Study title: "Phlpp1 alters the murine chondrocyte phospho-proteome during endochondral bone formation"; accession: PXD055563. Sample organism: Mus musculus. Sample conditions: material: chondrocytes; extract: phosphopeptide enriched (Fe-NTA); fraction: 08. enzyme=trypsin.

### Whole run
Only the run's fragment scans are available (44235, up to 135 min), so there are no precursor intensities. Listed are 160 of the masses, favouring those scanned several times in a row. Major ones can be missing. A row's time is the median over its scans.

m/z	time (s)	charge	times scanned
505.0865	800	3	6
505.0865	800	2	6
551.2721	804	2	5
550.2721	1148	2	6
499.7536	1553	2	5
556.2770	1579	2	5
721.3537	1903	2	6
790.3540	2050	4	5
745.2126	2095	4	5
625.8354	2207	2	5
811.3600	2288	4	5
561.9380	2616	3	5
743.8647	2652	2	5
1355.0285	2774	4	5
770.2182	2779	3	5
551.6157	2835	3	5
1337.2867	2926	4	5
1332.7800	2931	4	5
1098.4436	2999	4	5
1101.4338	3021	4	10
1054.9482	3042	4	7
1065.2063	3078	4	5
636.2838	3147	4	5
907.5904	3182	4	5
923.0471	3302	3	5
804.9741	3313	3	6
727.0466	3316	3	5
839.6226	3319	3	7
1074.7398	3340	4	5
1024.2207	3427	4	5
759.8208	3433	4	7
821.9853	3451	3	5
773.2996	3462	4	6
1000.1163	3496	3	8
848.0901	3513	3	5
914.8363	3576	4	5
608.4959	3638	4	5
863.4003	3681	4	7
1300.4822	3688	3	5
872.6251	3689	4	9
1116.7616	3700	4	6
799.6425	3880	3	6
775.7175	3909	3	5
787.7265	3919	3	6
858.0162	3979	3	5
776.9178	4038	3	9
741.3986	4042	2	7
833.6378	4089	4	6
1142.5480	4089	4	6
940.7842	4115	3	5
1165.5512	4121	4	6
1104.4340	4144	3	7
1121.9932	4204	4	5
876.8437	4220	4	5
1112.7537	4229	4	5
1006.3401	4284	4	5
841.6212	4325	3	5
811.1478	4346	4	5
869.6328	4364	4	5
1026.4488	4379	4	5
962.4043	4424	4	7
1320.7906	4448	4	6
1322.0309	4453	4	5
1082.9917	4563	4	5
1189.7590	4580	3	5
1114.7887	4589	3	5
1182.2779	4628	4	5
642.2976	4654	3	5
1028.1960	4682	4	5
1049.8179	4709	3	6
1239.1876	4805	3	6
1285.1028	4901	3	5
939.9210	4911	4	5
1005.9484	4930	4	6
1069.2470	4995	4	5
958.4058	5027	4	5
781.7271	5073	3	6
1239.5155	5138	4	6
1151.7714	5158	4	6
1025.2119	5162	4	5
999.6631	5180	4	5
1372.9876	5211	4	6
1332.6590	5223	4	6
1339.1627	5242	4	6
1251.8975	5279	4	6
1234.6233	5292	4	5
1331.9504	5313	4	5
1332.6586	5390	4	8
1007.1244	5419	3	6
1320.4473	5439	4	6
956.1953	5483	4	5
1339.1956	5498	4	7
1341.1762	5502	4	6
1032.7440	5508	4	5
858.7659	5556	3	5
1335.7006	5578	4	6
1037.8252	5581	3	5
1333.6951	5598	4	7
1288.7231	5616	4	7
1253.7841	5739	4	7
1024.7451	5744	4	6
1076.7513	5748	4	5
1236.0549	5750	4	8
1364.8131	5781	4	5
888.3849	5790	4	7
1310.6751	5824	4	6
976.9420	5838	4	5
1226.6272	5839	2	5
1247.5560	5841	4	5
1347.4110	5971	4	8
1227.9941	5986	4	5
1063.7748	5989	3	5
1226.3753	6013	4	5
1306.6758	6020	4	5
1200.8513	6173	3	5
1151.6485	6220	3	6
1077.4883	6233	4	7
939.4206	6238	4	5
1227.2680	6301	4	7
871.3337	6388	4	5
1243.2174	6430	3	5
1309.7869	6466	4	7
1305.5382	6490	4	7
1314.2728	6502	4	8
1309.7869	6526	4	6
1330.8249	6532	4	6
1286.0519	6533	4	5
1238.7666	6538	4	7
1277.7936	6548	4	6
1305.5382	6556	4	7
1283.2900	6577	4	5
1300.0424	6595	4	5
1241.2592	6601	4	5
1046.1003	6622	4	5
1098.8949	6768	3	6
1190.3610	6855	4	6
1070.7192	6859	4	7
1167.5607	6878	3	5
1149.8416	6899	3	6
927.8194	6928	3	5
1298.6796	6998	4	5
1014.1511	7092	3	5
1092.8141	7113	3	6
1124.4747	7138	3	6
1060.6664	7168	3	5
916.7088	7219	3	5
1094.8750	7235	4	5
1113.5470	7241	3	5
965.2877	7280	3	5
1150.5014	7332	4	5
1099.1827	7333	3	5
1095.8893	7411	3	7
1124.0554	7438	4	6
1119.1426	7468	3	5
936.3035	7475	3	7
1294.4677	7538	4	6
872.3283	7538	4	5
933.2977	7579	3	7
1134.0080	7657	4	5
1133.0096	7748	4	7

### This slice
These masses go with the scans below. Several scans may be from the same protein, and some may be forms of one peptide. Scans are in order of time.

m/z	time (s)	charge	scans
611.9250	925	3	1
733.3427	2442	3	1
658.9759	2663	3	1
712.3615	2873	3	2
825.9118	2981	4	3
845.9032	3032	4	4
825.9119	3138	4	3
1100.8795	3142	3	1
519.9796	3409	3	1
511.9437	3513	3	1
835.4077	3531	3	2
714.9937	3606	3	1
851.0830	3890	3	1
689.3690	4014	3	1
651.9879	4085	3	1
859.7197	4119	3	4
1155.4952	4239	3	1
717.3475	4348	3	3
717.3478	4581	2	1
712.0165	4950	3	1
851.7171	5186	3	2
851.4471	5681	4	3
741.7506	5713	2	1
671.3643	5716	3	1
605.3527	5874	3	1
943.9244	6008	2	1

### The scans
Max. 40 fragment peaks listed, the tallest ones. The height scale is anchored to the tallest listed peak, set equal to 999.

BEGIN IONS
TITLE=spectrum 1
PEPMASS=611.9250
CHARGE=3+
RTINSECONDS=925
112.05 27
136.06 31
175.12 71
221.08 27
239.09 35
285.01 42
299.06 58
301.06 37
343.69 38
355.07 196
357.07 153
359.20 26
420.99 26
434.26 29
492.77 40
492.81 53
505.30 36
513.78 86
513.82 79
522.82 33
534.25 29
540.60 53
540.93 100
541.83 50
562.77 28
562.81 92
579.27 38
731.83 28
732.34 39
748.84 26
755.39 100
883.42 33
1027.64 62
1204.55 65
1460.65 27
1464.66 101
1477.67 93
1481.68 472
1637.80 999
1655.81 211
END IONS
Assigned peaks: 175.12 y1 +R | 359.20 y3 +PS | 343.69 y6++ +GRN | 434.26 b1 +(tmtpro)-E | 755.39 y7-H3PO4 | 883.42 b5-H3PO4 | 579.27 precursor-H3PO4+++
Hits:
  (tmtpro)-EHS(ph)QDS(ph)GRNPSR (90%)
Source protein: Multiple myeloma tumor-associated protein 2 homolog (Mmtag2, Q99LX5)

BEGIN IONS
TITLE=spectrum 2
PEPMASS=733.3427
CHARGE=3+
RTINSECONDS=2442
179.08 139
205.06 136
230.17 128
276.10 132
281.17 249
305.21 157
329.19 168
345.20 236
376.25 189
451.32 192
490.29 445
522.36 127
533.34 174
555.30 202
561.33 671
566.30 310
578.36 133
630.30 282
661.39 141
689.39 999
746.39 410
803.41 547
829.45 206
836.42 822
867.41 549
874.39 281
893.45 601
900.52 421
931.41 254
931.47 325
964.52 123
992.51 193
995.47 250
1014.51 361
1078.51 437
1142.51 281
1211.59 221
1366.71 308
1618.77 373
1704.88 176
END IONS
Assigned peaks: no ion series assigned
Hits: unknown

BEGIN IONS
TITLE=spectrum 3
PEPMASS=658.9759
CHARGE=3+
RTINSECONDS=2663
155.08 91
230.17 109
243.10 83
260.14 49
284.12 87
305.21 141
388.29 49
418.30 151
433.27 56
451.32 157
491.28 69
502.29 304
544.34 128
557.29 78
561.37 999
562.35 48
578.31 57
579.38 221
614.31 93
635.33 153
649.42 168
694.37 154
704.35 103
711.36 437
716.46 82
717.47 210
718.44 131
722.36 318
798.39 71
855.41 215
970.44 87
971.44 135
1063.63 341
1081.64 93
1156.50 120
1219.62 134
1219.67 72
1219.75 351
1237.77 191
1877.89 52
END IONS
Assigned peaks: 557.29 y5 | 614.31 y6 +G | 711.36 y7 +P | 798.39 y8 +S | 855.41 y9 +G | 970.44 y10 +N(deam) | 1156.50 y12 +GE | 491.28 b2 +(tmtpro)-GE | 578.31 b3 +S | 635.33 b4 +G | 722.36 b5 +S | 704.35 b5-H2O | 694.37 a5 | 284.12 int. PGE | 305.21 tag ion
Hits:
  (tmtpro)-GESGSPGEN(deam)GSPGPMGPR (99%)
Source protein: Collagen alpha-1(II) chain (Col2a1, P28481)

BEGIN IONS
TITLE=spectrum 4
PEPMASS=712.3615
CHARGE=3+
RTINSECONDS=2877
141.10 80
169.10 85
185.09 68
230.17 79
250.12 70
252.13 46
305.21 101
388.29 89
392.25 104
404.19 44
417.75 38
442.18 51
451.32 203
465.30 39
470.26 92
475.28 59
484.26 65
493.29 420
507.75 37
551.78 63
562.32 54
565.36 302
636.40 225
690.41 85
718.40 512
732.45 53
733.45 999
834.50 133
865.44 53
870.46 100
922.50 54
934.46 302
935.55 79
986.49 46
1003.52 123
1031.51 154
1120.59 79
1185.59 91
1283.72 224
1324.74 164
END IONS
Assigned peaks: 451.32 y1 +K(tmtpro) | 565.36 y2 +N | 636.40 y3 +A | 733.45 y4 +P | 834.50 y5 +T | 417.75 y5++ | 935.55 y6 +T | 392.25 b1 +(tmtpro)-S | 493.29 b2 +T | 718.40 b4 +PQ | 865.44 b5 +M(ox) | 475.28 b2-H2O | 934.46 b6-H3PO4 | 1031.51 b7-H3PO4 | 465.30 a2 | 690.41 a4 | 141.10 int. PA-CO | 169.10 int. PA | 305.21 tag ion
Hits:
  (tmtpro)-STPQM(ox)S(ph)PATTPANK(tmtpro) (99%)
Source protein: GTPase-activating protein and VPS9 domain-containing protein 1 (Gapvd1, Q6PAR5)

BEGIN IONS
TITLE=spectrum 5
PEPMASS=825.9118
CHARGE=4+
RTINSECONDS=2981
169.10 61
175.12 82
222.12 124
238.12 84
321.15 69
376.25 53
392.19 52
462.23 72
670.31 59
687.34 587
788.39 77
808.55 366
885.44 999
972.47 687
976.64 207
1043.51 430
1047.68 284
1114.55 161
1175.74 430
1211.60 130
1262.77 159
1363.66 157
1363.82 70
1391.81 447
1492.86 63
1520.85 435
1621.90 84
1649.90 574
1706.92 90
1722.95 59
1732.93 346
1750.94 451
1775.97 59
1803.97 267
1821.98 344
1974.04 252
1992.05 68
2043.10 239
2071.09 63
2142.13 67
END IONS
Assigned peaks: 175.12 y1 +R | 462.23 y4 +SAE | 687.34 y6 +PQ | 788.39 y7 +T | 885.44 y8 +P | 972.47 y9 +S | 1043.51 y10 +A | 1114.55 y11 +A | 1211.60 y12 +P | 376.25 b1 +(tmtpro)-A | 808.55 b2 +K(tmtpro) | 976.64 b4 +PA | 1047.68 b5 +A | 1175.74 b6 +Q | 1262.77 b7 +S | 1391.81 b8 +E | 1520.85 b9 +E | 1649.90 b10 +E | 1750.94 b11 +T | 1821.98 b12 +A | 670.31 y6-NH3 | 1732.93 b11-H2O | 1803.97 b12-H2O | 1992.05 b14-H3PO4 | 1363.82 a8 | 1492.86 a9 | 1621.90 a10 | 1722.95 a11 | 169.10 int. PA
Hits:
  (tmtpro)-AK(tmtpro)PAAQSEEETATS(ph)PAASPTPQSAER (90%)
  (tmtpro)-AK(tmtpro)PAAQSEEETAT(ph)SPAASPTPQSAER (5%)
Positional isomers that this scan does not fully resolve.
Source protein: Eukaryotic translation initiation factor 3 subunit B (Eif3b, Q8JZQ9)

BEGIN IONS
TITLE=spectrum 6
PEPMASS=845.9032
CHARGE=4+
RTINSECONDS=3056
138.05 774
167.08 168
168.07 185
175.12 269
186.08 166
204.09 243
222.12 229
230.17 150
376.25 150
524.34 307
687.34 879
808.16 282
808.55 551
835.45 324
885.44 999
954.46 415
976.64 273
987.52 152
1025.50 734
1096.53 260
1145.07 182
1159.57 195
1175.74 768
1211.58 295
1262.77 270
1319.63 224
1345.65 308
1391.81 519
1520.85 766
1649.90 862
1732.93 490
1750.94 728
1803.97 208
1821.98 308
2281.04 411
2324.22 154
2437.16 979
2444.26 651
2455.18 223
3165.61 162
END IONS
Relative to scan 5, the neutral mass is about 79.97 Da heavier. Shared peaks include that scan's b8, b9, b10, b11, b12, y1, y6 and y8.
Assigned peaks: 175.12 y1 +R | 687.34 y6 | 885.44 y8 +PT | 376.25 b1 +(tmtpro)-A | 808.55 b2 +K(tmtpro) | 976.64 b4 +PA | 524.34 b5++ +A | 1175.74 b6 +Q | 1262.77 b7 +S | 1391.81 b8 +E | 1520.85 b9 +E | 1649.90 b10 +E | 1750.94 b11 +T | 1821.98 b12 +A | 954.46 y9-H3PO4 | 1025.50 y10-H3PO4 | 1096.53 y11-H3PO4 | 1732.93 b11-H2O | 1803.97 b12-H2O
Hits:
  (tmtpro)-AK(tmtpro)PAAQSEEETATS(ph)PAAS(ph)PTPQSAER (90%)
  (tmtpro)-AK(tmtpro)PAAQSEEETAT(ph)SPAAS(ph)PTPQSAER (10%)
Positional isomers that this scan does not fully resolve.
Source protein: Eukaryotic translation initiation factor 3 subunit B (Eif3b, Q8JZQ9)

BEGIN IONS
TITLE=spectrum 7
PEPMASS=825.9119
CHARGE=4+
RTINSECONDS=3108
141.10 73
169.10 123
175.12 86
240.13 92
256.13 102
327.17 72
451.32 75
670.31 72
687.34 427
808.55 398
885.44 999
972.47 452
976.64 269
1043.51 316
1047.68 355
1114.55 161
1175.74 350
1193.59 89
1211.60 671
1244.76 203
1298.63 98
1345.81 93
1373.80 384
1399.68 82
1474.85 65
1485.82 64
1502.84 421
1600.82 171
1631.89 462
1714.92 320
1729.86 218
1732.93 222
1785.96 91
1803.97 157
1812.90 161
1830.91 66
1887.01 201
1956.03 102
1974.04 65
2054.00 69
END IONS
The same precursor as scan 5, but 2 min later. A modification may sit on another residue here, which would move the fragments between the two sites. The peaks in common include scan 5's b6, y1, y6, y8, y9, y10, y11 and y12.
Assigned peaks: 175.12 y1 +R | 687.34 y6 | 885.44 y8 +PT | 972.47 y9 +S | 1043.51 y10 +A | 1114.55 y11 +A | 1211.60 y12 +P | 1298.63 y13 +S | 1399.68 y14 +T | 808.55 b2 +(tmtpro)-AK(tmtpro) | 976.64 b4 +PA | 1047.68 b5 +A | 1175.74 b6 +Q | 1600.82 b9 +S(ph)EE | 1729.86 b10 +E | 1830.91 b11 +T | 670.31 y6-NH3 | 1193.59 y12-H2O | 1244.76 b7-H3PO4 | 1373.80 b8-H3PO4 | 1502.84 b9-H3PO4 | 1631.89 b10-H3PO4 | 1732.93 b11-H3PO4 | 1812.90 b11-H2O | 1803.97 b12-H3PO4 | 141.10 int. PA-CO | 169.10 int. PA | 240.13 int. PAA | 256.13 int. SPA | 327.17 int. TPQ
Hits:
  (tmtpro)-AK(tmtpro)PAAQS(ph)EEETATSPAASPTPQSAER (98%)
Source protein: Eukaryotic translation initiation factor 3 subunit B (Eif3b, Q8JZQ9)

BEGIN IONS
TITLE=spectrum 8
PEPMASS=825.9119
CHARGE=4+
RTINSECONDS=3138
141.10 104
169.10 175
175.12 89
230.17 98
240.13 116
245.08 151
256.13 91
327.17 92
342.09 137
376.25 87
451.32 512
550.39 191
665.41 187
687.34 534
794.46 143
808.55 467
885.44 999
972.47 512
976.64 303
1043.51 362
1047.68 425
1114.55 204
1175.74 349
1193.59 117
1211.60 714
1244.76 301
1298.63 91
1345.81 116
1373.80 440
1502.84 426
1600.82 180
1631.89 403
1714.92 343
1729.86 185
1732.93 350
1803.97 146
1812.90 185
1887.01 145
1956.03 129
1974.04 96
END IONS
Same precursor as scan 7 and at about the same time. Recurring here: that scan's y1, y6, y8, y9, y10, y11, y12 and y13.
Assigned peaks: 175.12 y1 +R | 687.34 y6 | 885.44 y8 +PT | 972.47 y9 +S | 1043.51 y10 +A | 1114.55 y11 +A | 1211.60 y12 +P | 1298.63 y13 +S | 376.25 b1 +(tmtpro)-A | 808.55 b2 +K(tmtpro) | 976.64 b4 +PA | 1047.68 b5 +A | 1175.74 b6 +Q | 1600.82 b9 +S(ph)EE | 1729.86 b10 +E | 1193.59 y12-H2O | 1244.76 b7-H3PO4 | 1373.80 b8-H3PO4 | 1502.84 b9-H3PO4 | 1631.89 b10-H3PO4 | 1732.93 b11-H3PO4 | 1812.90 b11-H2O | 1803.97 b12-H3PO4 | 141.10 int. PA-CO | 169.10 int. PA | 240.13 int. PAA | 256.13 int. SPA | 327.17 int. TPQ
Hits:
  (tmtpro)-AK(tmtpro)PAAQS(ph)EEETATSPAASPTPQSAER (95%)
Source protein: Eukaryotic translation initiation factor 3 subunit B (Eif3b, Q8JZQ9)

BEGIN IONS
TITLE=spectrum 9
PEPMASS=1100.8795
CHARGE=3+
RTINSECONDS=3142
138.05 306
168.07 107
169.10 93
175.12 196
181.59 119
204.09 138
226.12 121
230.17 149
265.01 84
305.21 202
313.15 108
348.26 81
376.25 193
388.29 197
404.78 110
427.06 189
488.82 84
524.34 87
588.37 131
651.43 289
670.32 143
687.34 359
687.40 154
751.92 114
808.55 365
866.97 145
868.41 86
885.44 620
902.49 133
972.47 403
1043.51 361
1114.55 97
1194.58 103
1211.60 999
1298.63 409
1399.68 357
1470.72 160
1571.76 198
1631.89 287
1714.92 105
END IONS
The same neutral mass as scan 5, in a different charge state, but 3 min later. A modification may sit on another residue here, which would move the fragments between the two sites. Recurring here: scan 5's b2, y1, y6, y8, y9, y10, y11 and y12.
Assigned peaks: 175.12 y1 +R | 687.34 y6 | 885.44 y8 +PT | 972.47 y9 +S | 1043.51 y10 +A | 1114.55 y11 +A | 1211.60 y12 +P | 1298.63 y13 +S | 1399.68 y14 +T | 1470.72 y15 +A | 1571.76 y16 +T | 376.25 b1 +(tmtpro)-A | 808.55 b2 +K(tmtpro) | 404.78 b2++ | 488.82 b4++ +PA | 524.34 b5++ +A | 588.37 b6++ +Q | 670.32 y6-NH3 | 868.41 y8-NH3 | 1194.58 y12-NH3 | 687.40 b8-H3PO4++ | 751.92 b9-H3PO4++ | 1631.89 b10-H3PO4 | 866.97 b11-H3PO4++ | 902.49 b12-H3PO4++ | 348.26 a1 | 169.10 int. PA | 226.12 int. PQ | 313.15 int. PQS | 305.21 tag ion
Hits:
  (tmtpro)-AK(tmtpro)PAAQS(ph)EEETATSPAASPTPQSAER (99%)
Source protein: Eukaryotic translation initiation factor 3 subunit B (Eif3b, Q8JZQ9)

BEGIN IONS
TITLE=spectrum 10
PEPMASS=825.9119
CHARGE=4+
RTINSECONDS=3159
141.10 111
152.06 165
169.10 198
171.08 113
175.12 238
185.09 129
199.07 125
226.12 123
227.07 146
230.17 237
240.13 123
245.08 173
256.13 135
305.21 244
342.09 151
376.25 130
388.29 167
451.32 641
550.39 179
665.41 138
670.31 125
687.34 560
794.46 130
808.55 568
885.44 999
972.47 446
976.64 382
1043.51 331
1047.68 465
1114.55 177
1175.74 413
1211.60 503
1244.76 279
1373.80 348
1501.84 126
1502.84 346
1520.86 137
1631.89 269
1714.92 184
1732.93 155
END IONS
Same precursor as scan 7. A modification may sit on another residue here, which would move the fragments between the two sites. Recurring here: scan 7's b6, y1, y6, y8, y9, y10, y11 and y12.
Assigned peaks: 175.12 y1 +R | 687.34 y6 | 885.44 y8 +PT | 972.47 y9 +S | 1043.51 y10 +A | 1114.55 y11 +A | 1211.60 y12 +P | 376.25 b1 +(tmtpro)-A | 808.55 b2 +K(tmtpro) | 976.64 b4 +PA | 1047.68 b5 +A | 1175.74 b6 +Q | 1520.86 b9 +SEE | 670.31 y6-NH3 | 1244.76 b7-H2O | 1373.80 b8-H2O | 1502.84 b9-H2O | 1631.89 b10-H2O | 1732.93 b11-H2O | 141.10 int. PA-CO | 169.10 int. PA | 185.09 int. SP | 226.12 int. PQ | 240.13 int. PAA | 256.13 int. ASP | 305.21 tag ion
Hits:
  (tmtpro)-AK(tmtpro)PAAQSEEETATS(ph)PAASPTPQSAER (65%)
  (tmtpro)-AK(tmtpro)PAAQSEEET(ph)ATSPAASPTPQSAER (10%)
  (tmtpro)-AK(tmtpro)PAAQS(ph)EEETATSPAASPTPQSAER (10%)
  (tmtpro)-AK(tmtpro)PAAQSEEETAT(ph)SPAASPTPQSAER (10%)
Positional isomers that this scan does not fully resolve.
Source protein: Eukaryotic translation initiation factor 3 subunit B (Eif3b, Q8JZQ9)

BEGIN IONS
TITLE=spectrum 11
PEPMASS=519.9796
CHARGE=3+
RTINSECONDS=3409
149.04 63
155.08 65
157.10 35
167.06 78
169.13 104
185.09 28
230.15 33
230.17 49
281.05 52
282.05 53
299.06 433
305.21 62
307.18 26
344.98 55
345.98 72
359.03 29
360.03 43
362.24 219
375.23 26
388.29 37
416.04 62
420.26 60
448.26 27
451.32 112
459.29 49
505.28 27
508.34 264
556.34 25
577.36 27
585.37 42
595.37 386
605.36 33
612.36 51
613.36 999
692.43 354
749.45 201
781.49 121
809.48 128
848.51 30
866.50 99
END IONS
Assigned peaks: 451.32 y1 +K(tmtpro) | 508.34 y2 +G | 595.37 y3 +S | 692.43 y4 +P | 749.45 y5 +G | 375.23 y5++ | 848.51 y6 +V | 362.24 b1 +(tmtpro)-G | 459.29 b2 +P | 556.34 b3 +P | 613.36 b4 +G | 809.48 b6 +PV | 866.50 b7 +G | 577.36 y3-H2O | 585.37 a4 | 781.49 a6 | 155.08 int. PG | 157.10 int. VG | 185.09 int. PS | 448.26 int. PPGPV | 505.28 int. PPGPVG | 305.21 tag ion
Hits:
  (tmtpro)-GPPGPVGPSGK(tmtpro) (99%)
Source protein: Collagen alpha-1(II) chain (Col2a1, P28481) (or a close relative)

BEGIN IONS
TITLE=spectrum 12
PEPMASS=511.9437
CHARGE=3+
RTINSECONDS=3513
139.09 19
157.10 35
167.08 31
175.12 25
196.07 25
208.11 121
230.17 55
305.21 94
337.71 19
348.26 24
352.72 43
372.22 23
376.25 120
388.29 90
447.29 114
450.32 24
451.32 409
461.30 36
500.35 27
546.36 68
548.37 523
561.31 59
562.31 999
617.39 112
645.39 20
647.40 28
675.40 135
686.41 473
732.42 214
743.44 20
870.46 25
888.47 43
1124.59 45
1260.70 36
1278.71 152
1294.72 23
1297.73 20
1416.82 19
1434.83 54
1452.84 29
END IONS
Assigned peaks: 451.32 y1 +K(tmtpro) | 548.37 y2 +P | 376.25 b1 +(tmtpro)-A | 447.29 b2 +A | 562.31 b3 +D | 675.40 b4 +L | 732.42 b5 +G | 617.39 y3-H3PO4 | 352.72 y4-H3PO4++ | 888.47 b7-H3PO4 | 348.26 a1 | 647.40 a4 | 305.21 tag ion
Hits:
  (tmtpro)-AADLGSS(ph)PK(tmtpro) (90%)
  (tmtpro)-AADLGS(ph)SPK(tmtpro) (10%)
Positional isomers that this scan does not fully resolve.
Source protein: Microcephalin (Mcph1, Q7TT79)

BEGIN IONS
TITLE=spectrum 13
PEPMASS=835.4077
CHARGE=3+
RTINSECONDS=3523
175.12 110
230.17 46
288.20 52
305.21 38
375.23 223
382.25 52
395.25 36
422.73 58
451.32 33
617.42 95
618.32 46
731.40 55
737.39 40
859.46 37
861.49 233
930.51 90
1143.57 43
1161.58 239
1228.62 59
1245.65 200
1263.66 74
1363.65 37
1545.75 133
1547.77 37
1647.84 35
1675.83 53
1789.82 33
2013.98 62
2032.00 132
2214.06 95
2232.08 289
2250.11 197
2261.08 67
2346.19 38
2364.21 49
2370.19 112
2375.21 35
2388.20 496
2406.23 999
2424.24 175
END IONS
Assigned peaks: 175.12 y1 +R | 288.20 y2 +L | 375.23 y3 +S | 618.32 y5 +QD | 731.40 y6 +L | 859.46 y7 +Q | 1161.58 y10 +SSQ | 1363.65 y12 +SD | 617.42 b2 +(tmtpro)-RR | 861.49 b4 +ED | 1143.57 y10-H2O | 1545.75 y14-H3PO4 | 1789.82 y16-H3PO4 | 422.73 b4-NH3++ | 930.51 b5-H3PO4 | 1245.65 b8-H3PO4 | 1547.77 b11-H3PO4 | 1675.83 b12-H3PO4 | 2032.00 b15-H3PO4 | 305.21 tag ion
Hits:
  (tmtpro)-RREDS(ph)LSDSSQQLQDSLR (90%)
  (tmtpro)-RREDSLS(ph)DSSQQLQDSLR (5%)
Positional isomers that this scan does not fully resolve.
Source protein: ELKS/Rab6-interacting/CAST family member 1 (Erc1, Q99MI1)

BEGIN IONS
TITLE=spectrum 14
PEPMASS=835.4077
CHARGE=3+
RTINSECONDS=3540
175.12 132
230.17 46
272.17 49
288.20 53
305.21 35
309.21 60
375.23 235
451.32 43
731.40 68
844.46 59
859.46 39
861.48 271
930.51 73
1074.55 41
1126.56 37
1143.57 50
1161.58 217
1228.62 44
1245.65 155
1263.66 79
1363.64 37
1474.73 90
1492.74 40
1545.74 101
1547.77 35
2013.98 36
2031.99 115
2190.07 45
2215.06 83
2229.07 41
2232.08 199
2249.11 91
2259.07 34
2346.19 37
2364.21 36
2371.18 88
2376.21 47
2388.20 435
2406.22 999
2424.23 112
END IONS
The same precursor as scan 13 and at about the same time. Shared peaks include scan 13's b4, y1, y2, y3, y6, y7, y10 and y12.
Assigned peaks: 175.12 y1 +R | 288.20 y2 +L | 375.23 y3 +S | 731.40 y6 +LQD | 859.46 y7 +Q | 1074.55 y9 +SQ | 1161.58 y10 +S | 1363.64 y12 +SD | 309.21 b2++ +(tmtpro)-RR | 861.48 b4 +ED | 1143.57 y10-H2O | 1545.74 y14-H3PO4 | 844.46 b4-NH3 | 930.51 b5-H3PO4 | 1245.65 b8-H3PO4 | 1547.77 b11-H3PO4 | 2031.99 b15-H3PO4 | 305.21 tag ion
Hits:
  (tmtpro)-RREDS(ph)LSDSSQQLQDSLR (90%)
  (tmtpro)-RREDSLS(ph)DSSQQLQDSLR (5%)
Positional isomers that this scan does not fully resolve.
Source protein: ELKS/Rab6-interacting/CAST family member 1 (Erc1, Q99MI1)

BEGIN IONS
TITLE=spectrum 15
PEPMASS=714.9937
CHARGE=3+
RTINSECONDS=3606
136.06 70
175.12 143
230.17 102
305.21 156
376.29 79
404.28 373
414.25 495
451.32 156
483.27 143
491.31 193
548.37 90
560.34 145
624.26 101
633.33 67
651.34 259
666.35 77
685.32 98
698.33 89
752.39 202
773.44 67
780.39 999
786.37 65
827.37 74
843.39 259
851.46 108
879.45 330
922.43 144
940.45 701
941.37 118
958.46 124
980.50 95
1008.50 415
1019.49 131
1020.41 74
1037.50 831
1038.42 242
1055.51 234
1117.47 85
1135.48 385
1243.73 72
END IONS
Assigned peaks: 175.12 y1 +R | 414.25 y4 +PAA | 941.37 y9 | 1038.42 y10 +P | 1135.48 y11 +P | 404.28 b1 +(tmtpro)-V | 491.31 b2 +S | 651.34 b3 +C(cam) | 780.39 b4 +E | 879.45 b5 +V | 1008.50 b6 +E | 483.27 y5-H3PO4 | 685.32 y7-H3PO4 | 786.37 y8-H3PO4 | 843.39 y9-H3PO4 | 940.45 y10-H3PO4 | 1020.41 y10-H2O | 1037.50 y11-H3PO4 | 1117.47 y11-H2O | 633.33 b3-H2O | 376.29 a1 | 752.39 a4 | 851.46 a5 | 980.50 a6 | 305.21 tag ion
Hits:
  (tmtpro)-VSC(cam)EVEPPGTSDS(ph)PAAR (98%)
Source protein: Ral guanine nucleotide dissociation stimulator-like 2 (Rgl2, Q61193)

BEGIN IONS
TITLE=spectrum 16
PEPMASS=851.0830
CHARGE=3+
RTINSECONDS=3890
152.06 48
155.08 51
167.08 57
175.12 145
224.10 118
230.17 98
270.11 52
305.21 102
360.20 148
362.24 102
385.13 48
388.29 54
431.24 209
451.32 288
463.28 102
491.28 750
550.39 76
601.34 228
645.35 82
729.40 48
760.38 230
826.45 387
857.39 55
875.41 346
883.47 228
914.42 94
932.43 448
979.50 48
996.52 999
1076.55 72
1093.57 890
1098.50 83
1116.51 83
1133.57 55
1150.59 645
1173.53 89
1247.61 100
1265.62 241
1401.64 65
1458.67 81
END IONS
Assigned peaks: 175.12 y1 +R | 360.20 y3 +GQ | 431.24 y4 +A | 601.34 y6 +GL | 729.40 y7 +Q | 826.45 y8 +P | 883.47 y9 +G | 996.52 y10 +P(ox) | 1093.57 y11 +P | 1150.59 y12 +G | 1265.62 y13 +D | 362.24 b1 +(tmtpro)-G | 491.28 b2 +E | 645.35 b4 +PG | 760.38 b5 +D | 875.41 b6 +D | 932.43 b7 +G | 1116.51 b9 +PS | 1173.53 b10 +G | 1401.64 b12 +LD | 1458.67 b13 +G | 979.50 y10-NH3 | 1076.55 y11-NH3 | 1133.57 y12-NH3 | 1247.61 y13-H2O | 857.39 b6-H2O | 914.42 b7-H2O | 1098.50 b9-H2O | 463.28 a2 | 155.08 int. PG | 270.11 int. PGD | 385.13 int. PGDD | 305.21 tag ion
Hits:
  (tmtpro)-GEPGDDGPSGLDGPP(ox)GPQGLAGQR (90%)
Source protein: Collagen alpha-1(II) chain (Col2a1, P28481)

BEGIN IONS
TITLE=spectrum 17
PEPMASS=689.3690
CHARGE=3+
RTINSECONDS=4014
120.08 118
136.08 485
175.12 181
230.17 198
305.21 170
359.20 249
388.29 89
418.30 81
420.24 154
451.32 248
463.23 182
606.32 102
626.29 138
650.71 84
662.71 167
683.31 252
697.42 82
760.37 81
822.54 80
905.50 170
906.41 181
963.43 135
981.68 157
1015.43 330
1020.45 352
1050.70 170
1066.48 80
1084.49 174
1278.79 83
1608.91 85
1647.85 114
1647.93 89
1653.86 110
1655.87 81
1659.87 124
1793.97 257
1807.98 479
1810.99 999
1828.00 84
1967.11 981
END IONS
Assigned peaks: 175.12 y1 +R | 359.20 y3 +PS | 418.30 b1 +(tmtpro)-L | 697.42 b7++ | 760.37 y7-H3PO4 | 120.08 imm F | 305.21 tag ion
Hits:
  (tmtpro)-LK(tmtpro)QTENAFS(ph)PSR (90%)
Source protein: Caldesmon 1 (Cald1, E9QA16)

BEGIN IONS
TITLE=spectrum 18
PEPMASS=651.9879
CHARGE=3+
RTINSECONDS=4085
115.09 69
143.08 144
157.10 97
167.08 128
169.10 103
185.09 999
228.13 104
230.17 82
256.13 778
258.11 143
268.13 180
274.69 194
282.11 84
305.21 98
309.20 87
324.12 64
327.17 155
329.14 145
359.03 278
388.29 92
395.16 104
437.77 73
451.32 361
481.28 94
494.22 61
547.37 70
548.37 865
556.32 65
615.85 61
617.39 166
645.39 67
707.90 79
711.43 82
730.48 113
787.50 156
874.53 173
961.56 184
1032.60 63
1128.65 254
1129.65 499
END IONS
Assigned peaks: 451.32 y1 +K(tmtpro) | 548.37 y2 +P | 274.69 y2++ | 185.09 b2 +(ac)-AA | 256.13 b3 +A | 327.17 b4 +A | 617.39 y3-H3PO4 | 309.20 y3-H3PO4++ | 730.48 y4-H3PO4 | 787.50 y5-H3PO4 | 874.53 y6-H3PO4 | 437.77 y6-H3PO4++ | 961.56 y7-H3PO4 | 481.28 y7-H3PO4++ | 1032.60 y8-H3PO4 | 1129.65 y9-H3PO4 | 615.85 y10-H3PO4++ | 707.90 y12-H3PO4++ | 167.08 b2-H2O | 157.10 a2 | 228.13 a3 | 115.09 int. AA-CO | 143.08 int. AA | 169.10 int. PA | 258.11 int. AAD | 329.14 int. AAAD | 305.21 tag ion
Hits:
  (ac)-AAAADPSTPASSGLS(ph)PK(tmtpro) (99%)
Source protein: Zinc finger, C3H1-type containing (Zfc3h1, B2RT41)

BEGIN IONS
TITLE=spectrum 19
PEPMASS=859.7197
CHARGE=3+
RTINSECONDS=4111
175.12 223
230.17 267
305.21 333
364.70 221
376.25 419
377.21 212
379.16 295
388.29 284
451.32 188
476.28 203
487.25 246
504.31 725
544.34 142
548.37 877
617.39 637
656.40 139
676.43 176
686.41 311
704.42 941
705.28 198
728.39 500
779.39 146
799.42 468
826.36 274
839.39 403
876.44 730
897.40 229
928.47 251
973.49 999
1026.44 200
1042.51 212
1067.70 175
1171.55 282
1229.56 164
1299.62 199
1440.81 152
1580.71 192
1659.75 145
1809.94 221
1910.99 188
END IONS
Assigned peaks: 175.12 y1 +R | 476.28 y4 +TSI | 779.39 y7 +SSE | 876.44 y8 +P | 973.49 y9 +P | 487.25 y9++ | 376.25 b1 +(tmtpro)-A | 504.31 b2 +Q | 617.39 b3 +L | 704.42 b4 +S | 1042.51 y10-H3PO4 | 1171.55 y11-H3PO4 | 1299.62 y12-H3PO4 | 686.41 b4-H2O | 676.43 a4 | 305.21 tag ion
Hits:
  (tmtpro)-AQLSPPS(ph)DQES(ph)PPSSETSIR (95%)
  (tmtpro)-AQLS(ph)PPSDQES(ph)PPSSETSIR (5%)
Positional isomers that this scan does not fully resolve.
Source protein: Chloride channel protein 2 (Clcn2, Q9R0A1)

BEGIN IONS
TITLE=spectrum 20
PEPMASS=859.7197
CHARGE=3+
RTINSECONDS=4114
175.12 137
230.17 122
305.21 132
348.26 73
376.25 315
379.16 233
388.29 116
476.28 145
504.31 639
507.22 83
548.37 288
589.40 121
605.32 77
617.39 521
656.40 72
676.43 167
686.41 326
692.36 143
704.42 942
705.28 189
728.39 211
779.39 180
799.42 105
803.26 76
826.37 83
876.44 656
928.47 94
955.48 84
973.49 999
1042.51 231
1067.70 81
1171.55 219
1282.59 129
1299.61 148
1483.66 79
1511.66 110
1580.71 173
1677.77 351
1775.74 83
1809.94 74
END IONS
The same precursor as scan 19 and at about the same time. The peaks in common include scan 19's b2, b3, b4, y1, y4, y7, y8 and y9.
Assigned peaks: 175.12 y1 +R | 476.28 y4 +TSI | 605.32 y5 +E | 692.36 y6 +S | 779.39 y7 +S | 876.44 y8 +P | 973.49 y9 +P | 376.25 b1 +(tmtpro)-A | 504.31 b2 +Q | 617.39 b3 +L | 704.42 b4 +S | 955.48 y9-H2O | 1042.51 y10-H3PO4 | 1171.55 y11-H3PO4 | 1299.61 y12-H3PO4 | 1775.74 y16-H3PO4 | 686.41 b4-H2O | 348.26 a1 | 589.40 a3 | 676.43 a4 | 305.21 tag ion
Hits:
  (tmtpro)-AQLSPPS(ph)DQES(ph)PPSSETSIR (95%)
Source protein: Chloride channel protein 2 (Clcn2, Q9R0A1)

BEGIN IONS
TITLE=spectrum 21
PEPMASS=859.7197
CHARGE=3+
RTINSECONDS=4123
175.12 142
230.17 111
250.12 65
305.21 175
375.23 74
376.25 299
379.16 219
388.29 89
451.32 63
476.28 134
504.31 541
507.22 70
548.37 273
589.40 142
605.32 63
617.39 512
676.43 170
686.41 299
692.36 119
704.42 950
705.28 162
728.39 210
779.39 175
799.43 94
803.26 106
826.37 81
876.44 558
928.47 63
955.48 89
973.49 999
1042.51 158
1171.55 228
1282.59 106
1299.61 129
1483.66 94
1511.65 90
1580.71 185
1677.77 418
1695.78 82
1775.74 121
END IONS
The same precursor as scan 19 and at about the same time. Shared peaks include scan 19's b2, b3, b4, y1, y4, y7, y8 and y9.
Assigned peaks: 175.12 y1 +R | 375.23 y3 +SI | 476.28 y4 +T | 605.32 y5 +E | 692.36 y6 +S | 779.39 y7 +S | 876.44 y8 +P | 973.49 y9 +P | 376.25 b1 +(tmtpro)-A | 504.31 b2 +Q | 617.39 b3 +L | 704.42 b4 +S | 955.48 y9-H2O | 1042.51 y10-H3PO4 | 1171.55 y11-H3PO4 | 1299.61 y12-H3PO4 | 1775.74 y16-H3PO4 | 686.41 b4-H2O | 589.40 a3 | 676.43 a4 | 305.21 tag ion
Hits:
  (tmtpro)-AQLSPPS(ph)DQES(ph)PPSSETSIR (85%)
  (tmtpro)-AQLS(ph)PPSDQES(ph)PPSSETSIR (10%)
Positional isomers that this scan does not fully resolve.
Source protein: Chloride channel protein 2 (Clcn2, Q9R0A1)

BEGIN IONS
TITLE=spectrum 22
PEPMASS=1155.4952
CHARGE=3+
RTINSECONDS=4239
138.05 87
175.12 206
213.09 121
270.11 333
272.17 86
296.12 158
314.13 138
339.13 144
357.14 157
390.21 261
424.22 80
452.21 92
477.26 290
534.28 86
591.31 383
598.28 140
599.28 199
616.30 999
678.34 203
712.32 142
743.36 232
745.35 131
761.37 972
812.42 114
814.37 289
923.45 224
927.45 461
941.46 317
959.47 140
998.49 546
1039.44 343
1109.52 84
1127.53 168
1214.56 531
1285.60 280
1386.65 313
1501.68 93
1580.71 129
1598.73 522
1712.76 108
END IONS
Assigned peaks: 175.12 y1 +R | 390.21 y3 +SQ | 616.30 y5 +PE | 745.35 y6 +E | 477.26 b2 +(tmtpro)-GD | 534.28 b3 +G | 591.31 b4 +G | 678.34 b5 +S | 599.28 y5-NH3 | 814.37 y7-H3PO4 | 927.45 y8-H3PO4 | 998.49 y9-H3PO4 | 1127.53 y10-H3PO4 | 1214.56 y11-H3PO4 | 1285.60 y12-H3PO4 | 1386.65 y13-H3PO4 | 1501.68 y14-H3PO4 | 1598.73 y15-H3PO4 | 1712.76 y16-H3PO4 | 761.37 b6-H3PO4 | 959.47 b8-H3PO4 | 1039.44 b8-H2O | 213.09 int. PD | 270.11 int. PGD | 296.12 int. PDT-H2O | 314.13 int. PDT | 357.14 int. PGDS | 598.28 int. PGDSLQ
Hits:
  (tmtpro)-GDGGST(ph)PTPGDSLQNPDTASEALS(ph)EPESQR (95%)
Source protein: Mitoguardin 2 (Miga2, Q8BK03)

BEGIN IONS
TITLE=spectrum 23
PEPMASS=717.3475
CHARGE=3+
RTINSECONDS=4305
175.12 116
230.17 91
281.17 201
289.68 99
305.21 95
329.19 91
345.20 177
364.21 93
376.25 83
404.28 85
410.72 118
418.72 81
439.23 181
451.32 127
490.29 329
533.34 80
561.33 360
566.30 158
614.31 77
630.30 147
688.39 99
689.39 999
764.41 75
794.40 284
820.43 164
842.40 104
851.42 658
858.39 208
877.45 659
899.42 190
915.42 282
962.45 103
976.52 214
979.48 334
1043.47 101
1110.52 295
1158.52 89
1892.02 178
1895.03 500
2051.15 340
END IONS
Assigned peaks: 175.12 y1 +R | 329.19 y3 +GP | 630.30 y6 +GPM(ox) | 858.39 y8 +PM | 915.42 y9 +G | 1043.47 y10 +Q | 376.25 b1 +(tmtpro)-A | 490.29 b3 +GG | 561.33 b4 +A | 689.39 b5 +Q | 820.43 b6 +M | 877.45 b7 +G | 976.52 b8 +V | 566.30 y6-CH4SO | 794.40 y8-CH4SO | 851.42 y9-CH4SO | 979.48 y10-CH4SO | 1110.52 y11-CH4SO | 533.34 a4 | 305.21 tag ion
Hits:
  (tmtpro)-AGGAQMGVMQGPMGPM(ox)GPR (65%)
  (tmtpro)-AGGAQMGVMQGPM(ox)GPMGPR (35%)
Positional isomers that this scan does not fully resolve.
Source protein: Collagen alpha-1(II) chain (Col2a1, P28481)

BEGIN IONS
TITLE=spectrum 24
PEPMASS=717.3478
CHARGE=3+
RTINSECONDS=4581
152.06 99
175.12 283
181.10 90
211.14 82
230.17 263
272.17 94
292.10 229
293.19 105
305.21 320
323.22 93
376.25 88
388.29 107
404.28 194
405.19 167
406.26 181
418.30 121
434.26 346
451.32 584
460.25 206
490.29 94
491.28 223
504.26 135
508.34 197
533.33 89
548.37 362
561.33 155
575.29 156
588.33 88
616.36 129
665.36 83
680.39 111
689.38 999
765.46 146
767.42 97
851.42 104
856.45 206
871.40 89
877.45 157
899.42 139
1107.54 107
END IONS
Assigned peaks: 175.12 y1 +R | 272.17 y2 +P | 899.42 y9 | 376.25 b1 +(tmtpro)-A | 490.29 b3 +GG | 561.33 b4 +A | 877.45 b7 +QMG | 305.21 tag ion
Hits:
  (tmtpro)-AGGAQMGVM(ox)QGPMGPMGPR (80%)
Source protein: Collagen alpha-1(II) chain (Col2a1, P28481), if the peptide is right

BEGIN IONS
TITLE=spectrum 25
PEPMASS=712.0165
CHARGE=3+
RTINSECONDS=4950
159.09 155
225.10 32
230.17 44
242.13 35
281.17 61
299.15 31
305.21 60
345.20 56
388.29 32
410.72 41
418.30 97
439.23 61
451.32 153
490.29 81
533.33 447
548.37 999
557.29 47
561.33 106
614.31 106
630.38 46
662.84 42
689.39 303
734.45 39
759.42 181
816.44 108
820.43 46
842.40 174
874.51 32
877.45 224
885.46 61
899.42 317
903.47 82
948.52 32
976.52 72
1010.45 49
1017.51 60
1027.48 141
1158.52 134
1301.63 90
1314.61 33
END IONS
Assigned peaks: 557.29 y5 | 614.31 y6 +G | 842.40 y8 +PM | 899.42 y9 +G | 1027.48 y10 +Q | 1158.52 y11 +M | 1314.61 y13 +GV | 490.29 b3 +(tmtpro)-AGG | 561.33 b4 +A | 689.39 b5 +Q | 820.43 b6 +M | 877.45 b7 +G | 976.52 b8 +V | 1010.45 y10-NH3 | 948.52 a8 | 305.21 tag ion
Hits:
  (tmtpro)-AGGAQMGVMQGPMGPMGPR (99%)
Source protein: Collagen alpha-1(II) chain (Col2a1, P28481)

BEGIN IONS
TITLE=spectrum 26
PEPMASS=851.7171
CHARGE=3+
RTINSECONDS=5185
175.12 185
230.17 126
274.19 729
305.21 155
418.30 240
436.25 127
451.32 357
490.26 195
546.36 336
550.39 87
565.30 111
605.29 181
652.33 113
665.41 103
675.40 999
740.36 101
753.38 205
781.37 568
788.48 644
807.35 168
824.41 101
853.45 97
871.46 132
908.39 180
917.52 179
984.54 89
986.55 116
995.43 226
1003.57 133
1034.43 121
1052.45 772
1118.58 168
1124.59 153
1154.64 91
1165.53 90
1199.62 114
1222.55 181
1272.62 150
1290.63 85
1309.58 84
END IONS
Assigned peaks: 175.12 y1 +R | 274.19 y2 +V | 490.26 y4 +TD | 605.29 y5 +D | 807.35 y7 +SD | 908.39 y8 +T | 995.43 y9 +S | 1052.45 y10 +G | 1165.53 y11 +L | 1222.55 y12 +G | 1309.58 y13 +S | 418.30 b1 +(tmtpro)-L | 546.36 b2 +Q | 675.40 b3 +E | 788.48 b4 +L | 917.52 b5 +E | 1034.43 y10-H2O | 986.55 b6-H3PO4 | 1290.63 b9-H3PO4 | 305.21 tag ion
Hits:
  (tmtpro)-LQELES(ph)C(cam)SGLGSTSDDTDVR (95%)
  (tmtpro)-LQELESC(cam)S(ph)GLGSTSDDTDVR (5%)
Positional isomers that this scan does not fully resolve.
Source protein: GTPase-activating protein and VPS9 domain-containing protein 1 (Gapvd1, Q6PAR5)

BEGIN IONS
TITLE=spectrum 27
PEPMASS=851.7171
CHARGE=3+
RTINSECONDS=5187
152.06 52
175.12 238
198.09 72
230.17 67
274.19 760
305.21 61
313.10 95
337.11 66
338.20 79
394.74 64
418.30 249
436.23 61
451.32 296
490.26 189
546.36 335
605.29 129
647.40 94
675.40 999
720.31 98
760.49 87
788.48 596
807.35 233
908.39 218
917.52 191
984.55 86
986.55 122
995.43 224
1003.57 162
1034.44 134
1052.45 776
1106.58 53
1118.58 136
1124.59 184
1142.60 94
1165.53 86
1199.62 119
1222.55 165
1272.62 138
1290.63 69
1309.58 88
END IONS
The same precursor as scan 26 and at about the same time. Shared peaks include that scan's y5, y7, y8, y9, y10, y11, y12 and y13.
Assigned peaks: 175.12 y1 +R | 274.19 y2 +V | 490.26 y4 +TD | 605.29 y5 +D | 720.31 y6 +D | 807.35 y7 +S | 908.39 y8 +T | 995.43 y9 +S | 1052.45 y10 +G | 1165.53 y11 +L | 1222.55 y12 +G | 1309.58 y13 +S | 418.30 b1 +(tmtpro)-L | 546.36 b2 +Q | 675.40 b3 +E | 788.48 b4 +L | 917.52 b5 +E | 1034.44 y10-H2O | 986.55 b6-H3PO4 | 1290.63 b9-H3PO4 | 647.40 a3 | 760.49 a4 | 305.21 tag ion
Hits:
  (tmtpro)-LQELES(ph)C(cam)SGLGSTSDDTDVR (95%)
Source protein: GTPase-activating protein and VPS9 domain-containing protein 1 (Gapvd1, Q6PAR5)

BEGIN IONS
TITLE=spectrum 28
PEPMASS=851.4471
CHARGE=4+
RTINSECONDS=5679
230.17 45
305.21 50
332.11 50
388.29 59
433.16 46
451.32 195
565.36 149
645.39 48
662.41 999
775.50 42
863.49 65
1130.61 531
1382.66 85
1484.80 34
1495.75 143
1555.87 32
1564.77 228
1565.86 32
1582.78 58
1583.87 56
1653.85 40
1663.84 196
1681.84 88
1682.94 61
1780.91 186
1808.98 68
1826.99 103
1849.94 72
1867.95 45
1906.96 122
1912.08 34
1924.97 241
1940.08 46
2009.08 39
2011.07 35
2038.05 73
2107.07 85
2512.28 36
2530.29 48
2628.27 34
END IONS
Assigned peaks: 451.32 y1 +K(tmtpro) | 565.36 y2 +N | 662.41 y3 +P | 775.50 y4 +I | 863.49 b5 | 1382.66 b10 | 1495.75 b11 +L | 1582.78 b12 +S | 1681.84 b13 +V | 1780.91 b14 +V | 1867.95 b15 +S | 1924.97 b16 +G | 2038.05 b17 +I | 2628.27 b23 | 645.39 y3-NH3 | 1130.61 b8-H3PO4 | 1484.80 b12-H3PO4 | 1564.77 b12-H2O | 1583.87 b13-H3PO4 | 1663.84 b13-H2O | 1682.94 b14-H3PO4 | 1849.94 b15-H2O | 1826.99 b16-H3PO4 | 1906.96 b16-H2O | 1940.08 b17-H3PO4 | 2107.07 b18-H2O | 2530.29 b23-H3PO4 | 1653.85 a13 | 332.11 int. SED | 433.16 int. TSED | 305.21 tag ion
Hits:
  (tmtpro)-EVSSRPST(ph)PGLSVVSGISATSEDIPNK(tmtpro) (55%)
  (tmtpro)-EVSSRPS(ph)TPGLSVVSGISATSEDIPNK(tmtpro) (45%)
Positional isomers that this scan does not fully resolve.
Source protein: GTPase-activating protein and VPS9 domain-containing protein 1 (Gapvd1, Q6PAR5)

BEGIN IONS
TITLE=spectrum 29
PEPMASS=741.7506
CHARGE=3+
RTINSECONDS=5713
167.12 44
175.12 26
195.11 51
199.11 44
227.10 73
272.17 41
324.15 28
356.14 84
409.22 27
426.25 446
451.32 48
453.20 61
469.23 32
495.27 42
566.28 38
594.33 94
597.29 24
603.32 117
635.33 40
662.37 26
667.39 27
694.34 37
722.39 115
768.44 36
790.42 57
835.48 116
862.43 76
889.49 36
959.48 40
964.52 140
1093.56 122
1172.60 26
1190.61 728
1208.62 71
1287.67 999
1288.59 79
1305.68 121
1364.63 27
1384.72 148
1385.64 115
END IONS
Assigned peaks: 451.32 y1 +K(tmtpro) | 667.39 y3 +SE | 768.44 y4 +T | 662.37 b3 +(tmtpro)-EID | 790.42 b4 +Q | 889.49 b5 +V
Hits:
  (tmtpro)-EIDQVLGEGPITSEK(tmtpro) (90%)
Source protein: Cytochrome P450 20A1 (Cyp20a1, Q8BKE6)

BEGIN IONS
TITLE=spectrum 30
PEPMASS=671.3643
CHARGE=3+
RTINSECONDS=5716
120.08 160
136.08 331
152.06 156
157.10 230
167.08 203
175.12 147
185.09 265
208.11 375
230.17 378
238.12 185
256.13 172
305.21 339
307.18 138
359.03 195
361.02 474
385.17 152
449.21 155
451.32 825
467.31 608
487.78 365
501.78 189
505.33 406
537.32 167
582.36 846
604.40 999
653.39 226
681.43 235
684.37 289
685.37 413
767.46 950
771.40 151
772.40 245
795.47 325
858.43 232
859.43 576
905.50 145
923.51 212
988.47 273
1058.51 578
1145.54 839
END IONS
Assigned peaks: 451.32 y1 +K(tmtpro) | 582.36 y2 +M | 681.43 y3 +V | 795.47 y4 +N | 505.33 b2 +(tmtpro)-SL | 604.40 b3 +V | 767.46 b4 +Y | 487.78 y6-NH3++ | 923.51 b6-H3PO4 | 136.08 imm Y | 305.21 tag ion
Hits:
  (tmtpro)-SLVYSS(ph)PVNVMK(tmtpro) (80%)
  (tmtpro)-SLVYS(ph)SPVNVMK(tmtpro) (20%)
Positional isomers that this scan does not fully resolve.
Source protein: Microcephalin (Mcph1, Q7TT79)

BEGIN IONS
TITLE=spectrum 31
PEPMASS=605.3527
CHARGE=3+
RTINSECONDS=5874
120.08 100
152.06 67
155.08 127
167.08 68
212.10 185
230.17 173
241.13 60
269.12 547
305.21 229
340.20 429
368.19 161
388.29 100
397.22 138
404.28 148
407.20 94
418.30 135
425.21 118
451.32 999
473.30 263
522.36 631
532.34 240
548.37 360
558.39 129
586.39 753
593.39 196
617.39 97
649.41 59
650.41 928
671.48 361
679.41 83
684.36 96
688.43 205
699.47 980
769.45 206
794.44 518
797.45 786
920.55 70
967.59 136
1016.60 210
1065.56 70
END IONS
Assigned peaks: 451.32 y1 +K(tmtpro) | 522.36 y2 +A | 593.39 y3 +A | 650.41 y4 +G | 920.55 y8 | 404.28 b1 +(tmtpro)-V | 684.36 b3 +S(ph)L | 797.45 b4 +L | 1065.56 b8 | 473.30 b2-H3PO4 | 586.39 b3-H3PO4 | 699.47 b4-H3PO4 | 967.59 b8-H3PO4 | 769.45 a4 | 155.08 int. PG | 212.10 int. PGG | 269.12 int. PGGG | 368.19 int. PGGGV | 425.21 int. PGGGVG | 305.21 tag ion
Hits:
  (tmtpro)-VS(ph)LLPGGGVGAAK(tmtpro) (99%)
Source protein: Rho guanine nucleotide exchange factor 11 (Arhgef11, Q68FM7)

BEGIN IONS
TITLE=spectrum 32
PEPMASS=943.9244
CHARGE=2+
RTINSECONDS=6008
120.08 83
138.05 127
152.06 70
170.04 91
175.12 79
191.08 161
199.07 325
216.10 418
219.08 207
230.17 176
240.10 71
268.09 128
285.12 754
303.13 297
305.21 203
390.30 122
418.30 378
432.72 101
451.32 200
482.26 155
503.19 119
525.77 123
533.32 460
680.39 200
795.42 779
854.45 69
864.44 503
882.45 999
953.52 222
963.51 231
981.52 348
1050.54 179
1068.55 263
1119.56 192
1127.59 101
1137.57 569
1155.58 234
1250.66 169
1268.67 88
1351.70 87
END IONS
Assigned peaks: 418.30 b1 +(tmtpro)-I | 533.32 b2 +D | 680.39 b3 +F | 795.42 b4 +D | 882.45 b5 +S | 981.52 b6 +V | 1068.55 b7 +S | 1155.58 b8 +S | 1268.67 b9 +I | 216.10 y2-H3PO4 | 303.13 y3-H3PO4 | 864.44 b5-H2O | 963.51 b6-H2O | 1050.54 b7-H2O | 1137.57 b8-H2O | 1250.66 b9-H2O | 1351.70 b10-CH4SO | 390.30 a1 | 854.45 a5 | 953.52 a6 | 1127.59 a8 | 191.08 int. M(ox)A-CO | 219.08 int. M(ox)A | 120.08 imm F | 305.21 tag ion
Hits:
  (tmtpro)-IDFDSVSSIM(ox)ASS(ph)Q (90%)
  (tmtpro)-IDFDSVSSIM(ox)AS(ph)SQ (5%)
Positional isomers that this scan does not fully resolve.
Source protein: Eukaryotic translation initiation factor 3 subunit K (Eif3k, Q9DBZ5)

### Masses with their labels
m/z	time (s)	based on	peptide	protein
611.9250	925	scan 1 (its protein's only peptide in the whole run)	(tmtpro)-EHS(ph)QDS(ph)GRNPSR	Mmtag2 (rests on one peptide)
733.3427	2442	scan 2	unlabelled	-
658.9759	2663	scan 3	(tmtpro)-GESGSPGEN(deam)GSPGPMGPR	Col2a1
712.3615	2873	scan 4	(tmtpro)-STPQM(ox)S(ph)PATTPANK(tmtpro)	Gapvd1
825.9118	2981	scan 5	(tmtpro)-AK(tmtpro)PAAQSEEETATS(ph)PAASPTPQSAER (site uncertain)	Eif3b
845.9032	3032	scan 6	(tmtpro)-AK(tmtpro)PAAQSEEETATS(ph)PAAS(ph)PTPQSAER (site uncertain)	Eif3b
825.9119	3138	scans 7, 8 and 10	(tmtpro)-AK(tmtpro)PAAQS(ph)EEETATSPAASPTPQSAER	Eif3b
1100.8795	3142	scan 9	(tmtpro)-AK(tmtpro)PAAQS(ph)EEETATSPAASPTPQSAER	Eif3b
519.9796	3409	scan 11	(tmtpro)-GPPGPVGPSGK(tmtpro)	Col2a1 (or a close relative)
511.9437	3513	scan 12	(tmtpro)-AADLGSS(ph)PK(tmtpro) (site uncertain)	Mcph1
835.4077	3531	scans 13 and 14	(tmtpro)-RREDS(ph)LSDSSQQLQDSLR (site uncertain)	Erc1
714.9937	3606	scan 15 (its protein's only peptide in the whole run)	(tmtpro)-VSC(cam)EVEPPGTSDS(ph)PAAR	Rgl2 (rests on one peptide)
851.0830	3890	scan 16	(tmtpro)-GEPGDDGPSGLDGPP(ox)GPQGLAGQR	Col2a1
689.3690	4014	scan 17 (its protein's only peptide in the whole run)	(tmtpro)-LK(tmtpro)QTENAFS(ph)PSR	Cald1 (rests on one peptide)
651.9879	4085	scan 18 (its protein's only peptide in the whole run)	(ac)-AAAADPSTPASSGLS(ph)PK(tmtpro)	Zfc3h1 (rests on one peptide)
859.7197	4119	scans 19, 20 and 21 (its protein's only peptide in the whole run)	(tmtpro)-AQLSPPS(ph)DQES(ph)PPSSETSIR	Clcn2 (rests on one peptide)
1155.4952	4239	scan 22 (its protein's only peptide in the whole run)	(tmtpro)-GDGGST(ph)PTPGDSLQNPDTASEALS(ph)EPESQR	Miga2 (rests on one peptide)
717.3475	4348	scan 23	(tmtpro)-AGGAQMGVMQGPMGPM(ox)GPR (site uncertain)	Col2a1
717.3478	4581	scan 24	(tmtpro)-AGGAQMGVM(ox)QGPMGPMGPR (uncertain)	Col2a1, if the peptide is right
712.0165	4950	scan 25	(tmtpro)-AGGAQMGVMQGPMGPMGPR	Col2a1
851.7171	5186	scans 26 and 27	(tmtpro)-LQELES(ph)C(cam)SGLGSTSDDTDVR	Gapvd1
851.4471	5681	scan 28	(tmtpro)-EVSSRPST(ph)PGLSVVSGISATSEDIPNK(tmtpro) (site uncertain)	Gapvd1
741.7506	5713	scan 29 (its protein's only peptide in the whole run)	(tmtpro)-EIDQVLGEGPITSEK(tmtpro)	Cyp20a1 (rests on one peptide)
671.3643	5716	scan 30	(tmtpro)-SLVYSS(ph)PVNVMK(tmtpro) (site uncertain)	Mcph1
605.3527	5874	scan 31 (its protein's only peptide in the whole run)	(tmtpro)-VS(ph)LLPGGGVGAAK(tmtpro)	Arhgef11 (rests on one peptide)
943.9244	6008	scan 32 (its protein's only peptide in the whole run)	(tmtpro)-IDFDSVSSIM(ox)ASS(ph)Q (site uncertain)	Eif3k (rests on one peptide)

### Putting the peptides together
- Scans 3, 11, 16, 23 and 25: 4 peptides of Collagen alpha-1(II) chain (Col2a1, P28481). These scans cover residues 191-209, 309-326, 957-980 and 1164-1174 of its 1487 residues. 1 of the peptides could also come from a close relative. Scan 24 may belong here too.
- Scans 4, 26, 27 and 28: 3 peptides of GTPase-activating protein and VPS9 domain-containing protein 1 (Gapvd1, Q6PAR5). These scans cover residues 461-474 and 735-781 of its 1458 residues.
- Scans 12 and 30: 2 peptides of Microcephalin (Mcph1, Q7TT79). These scans cover residues 165-176 and 352-360 of its 822 residues.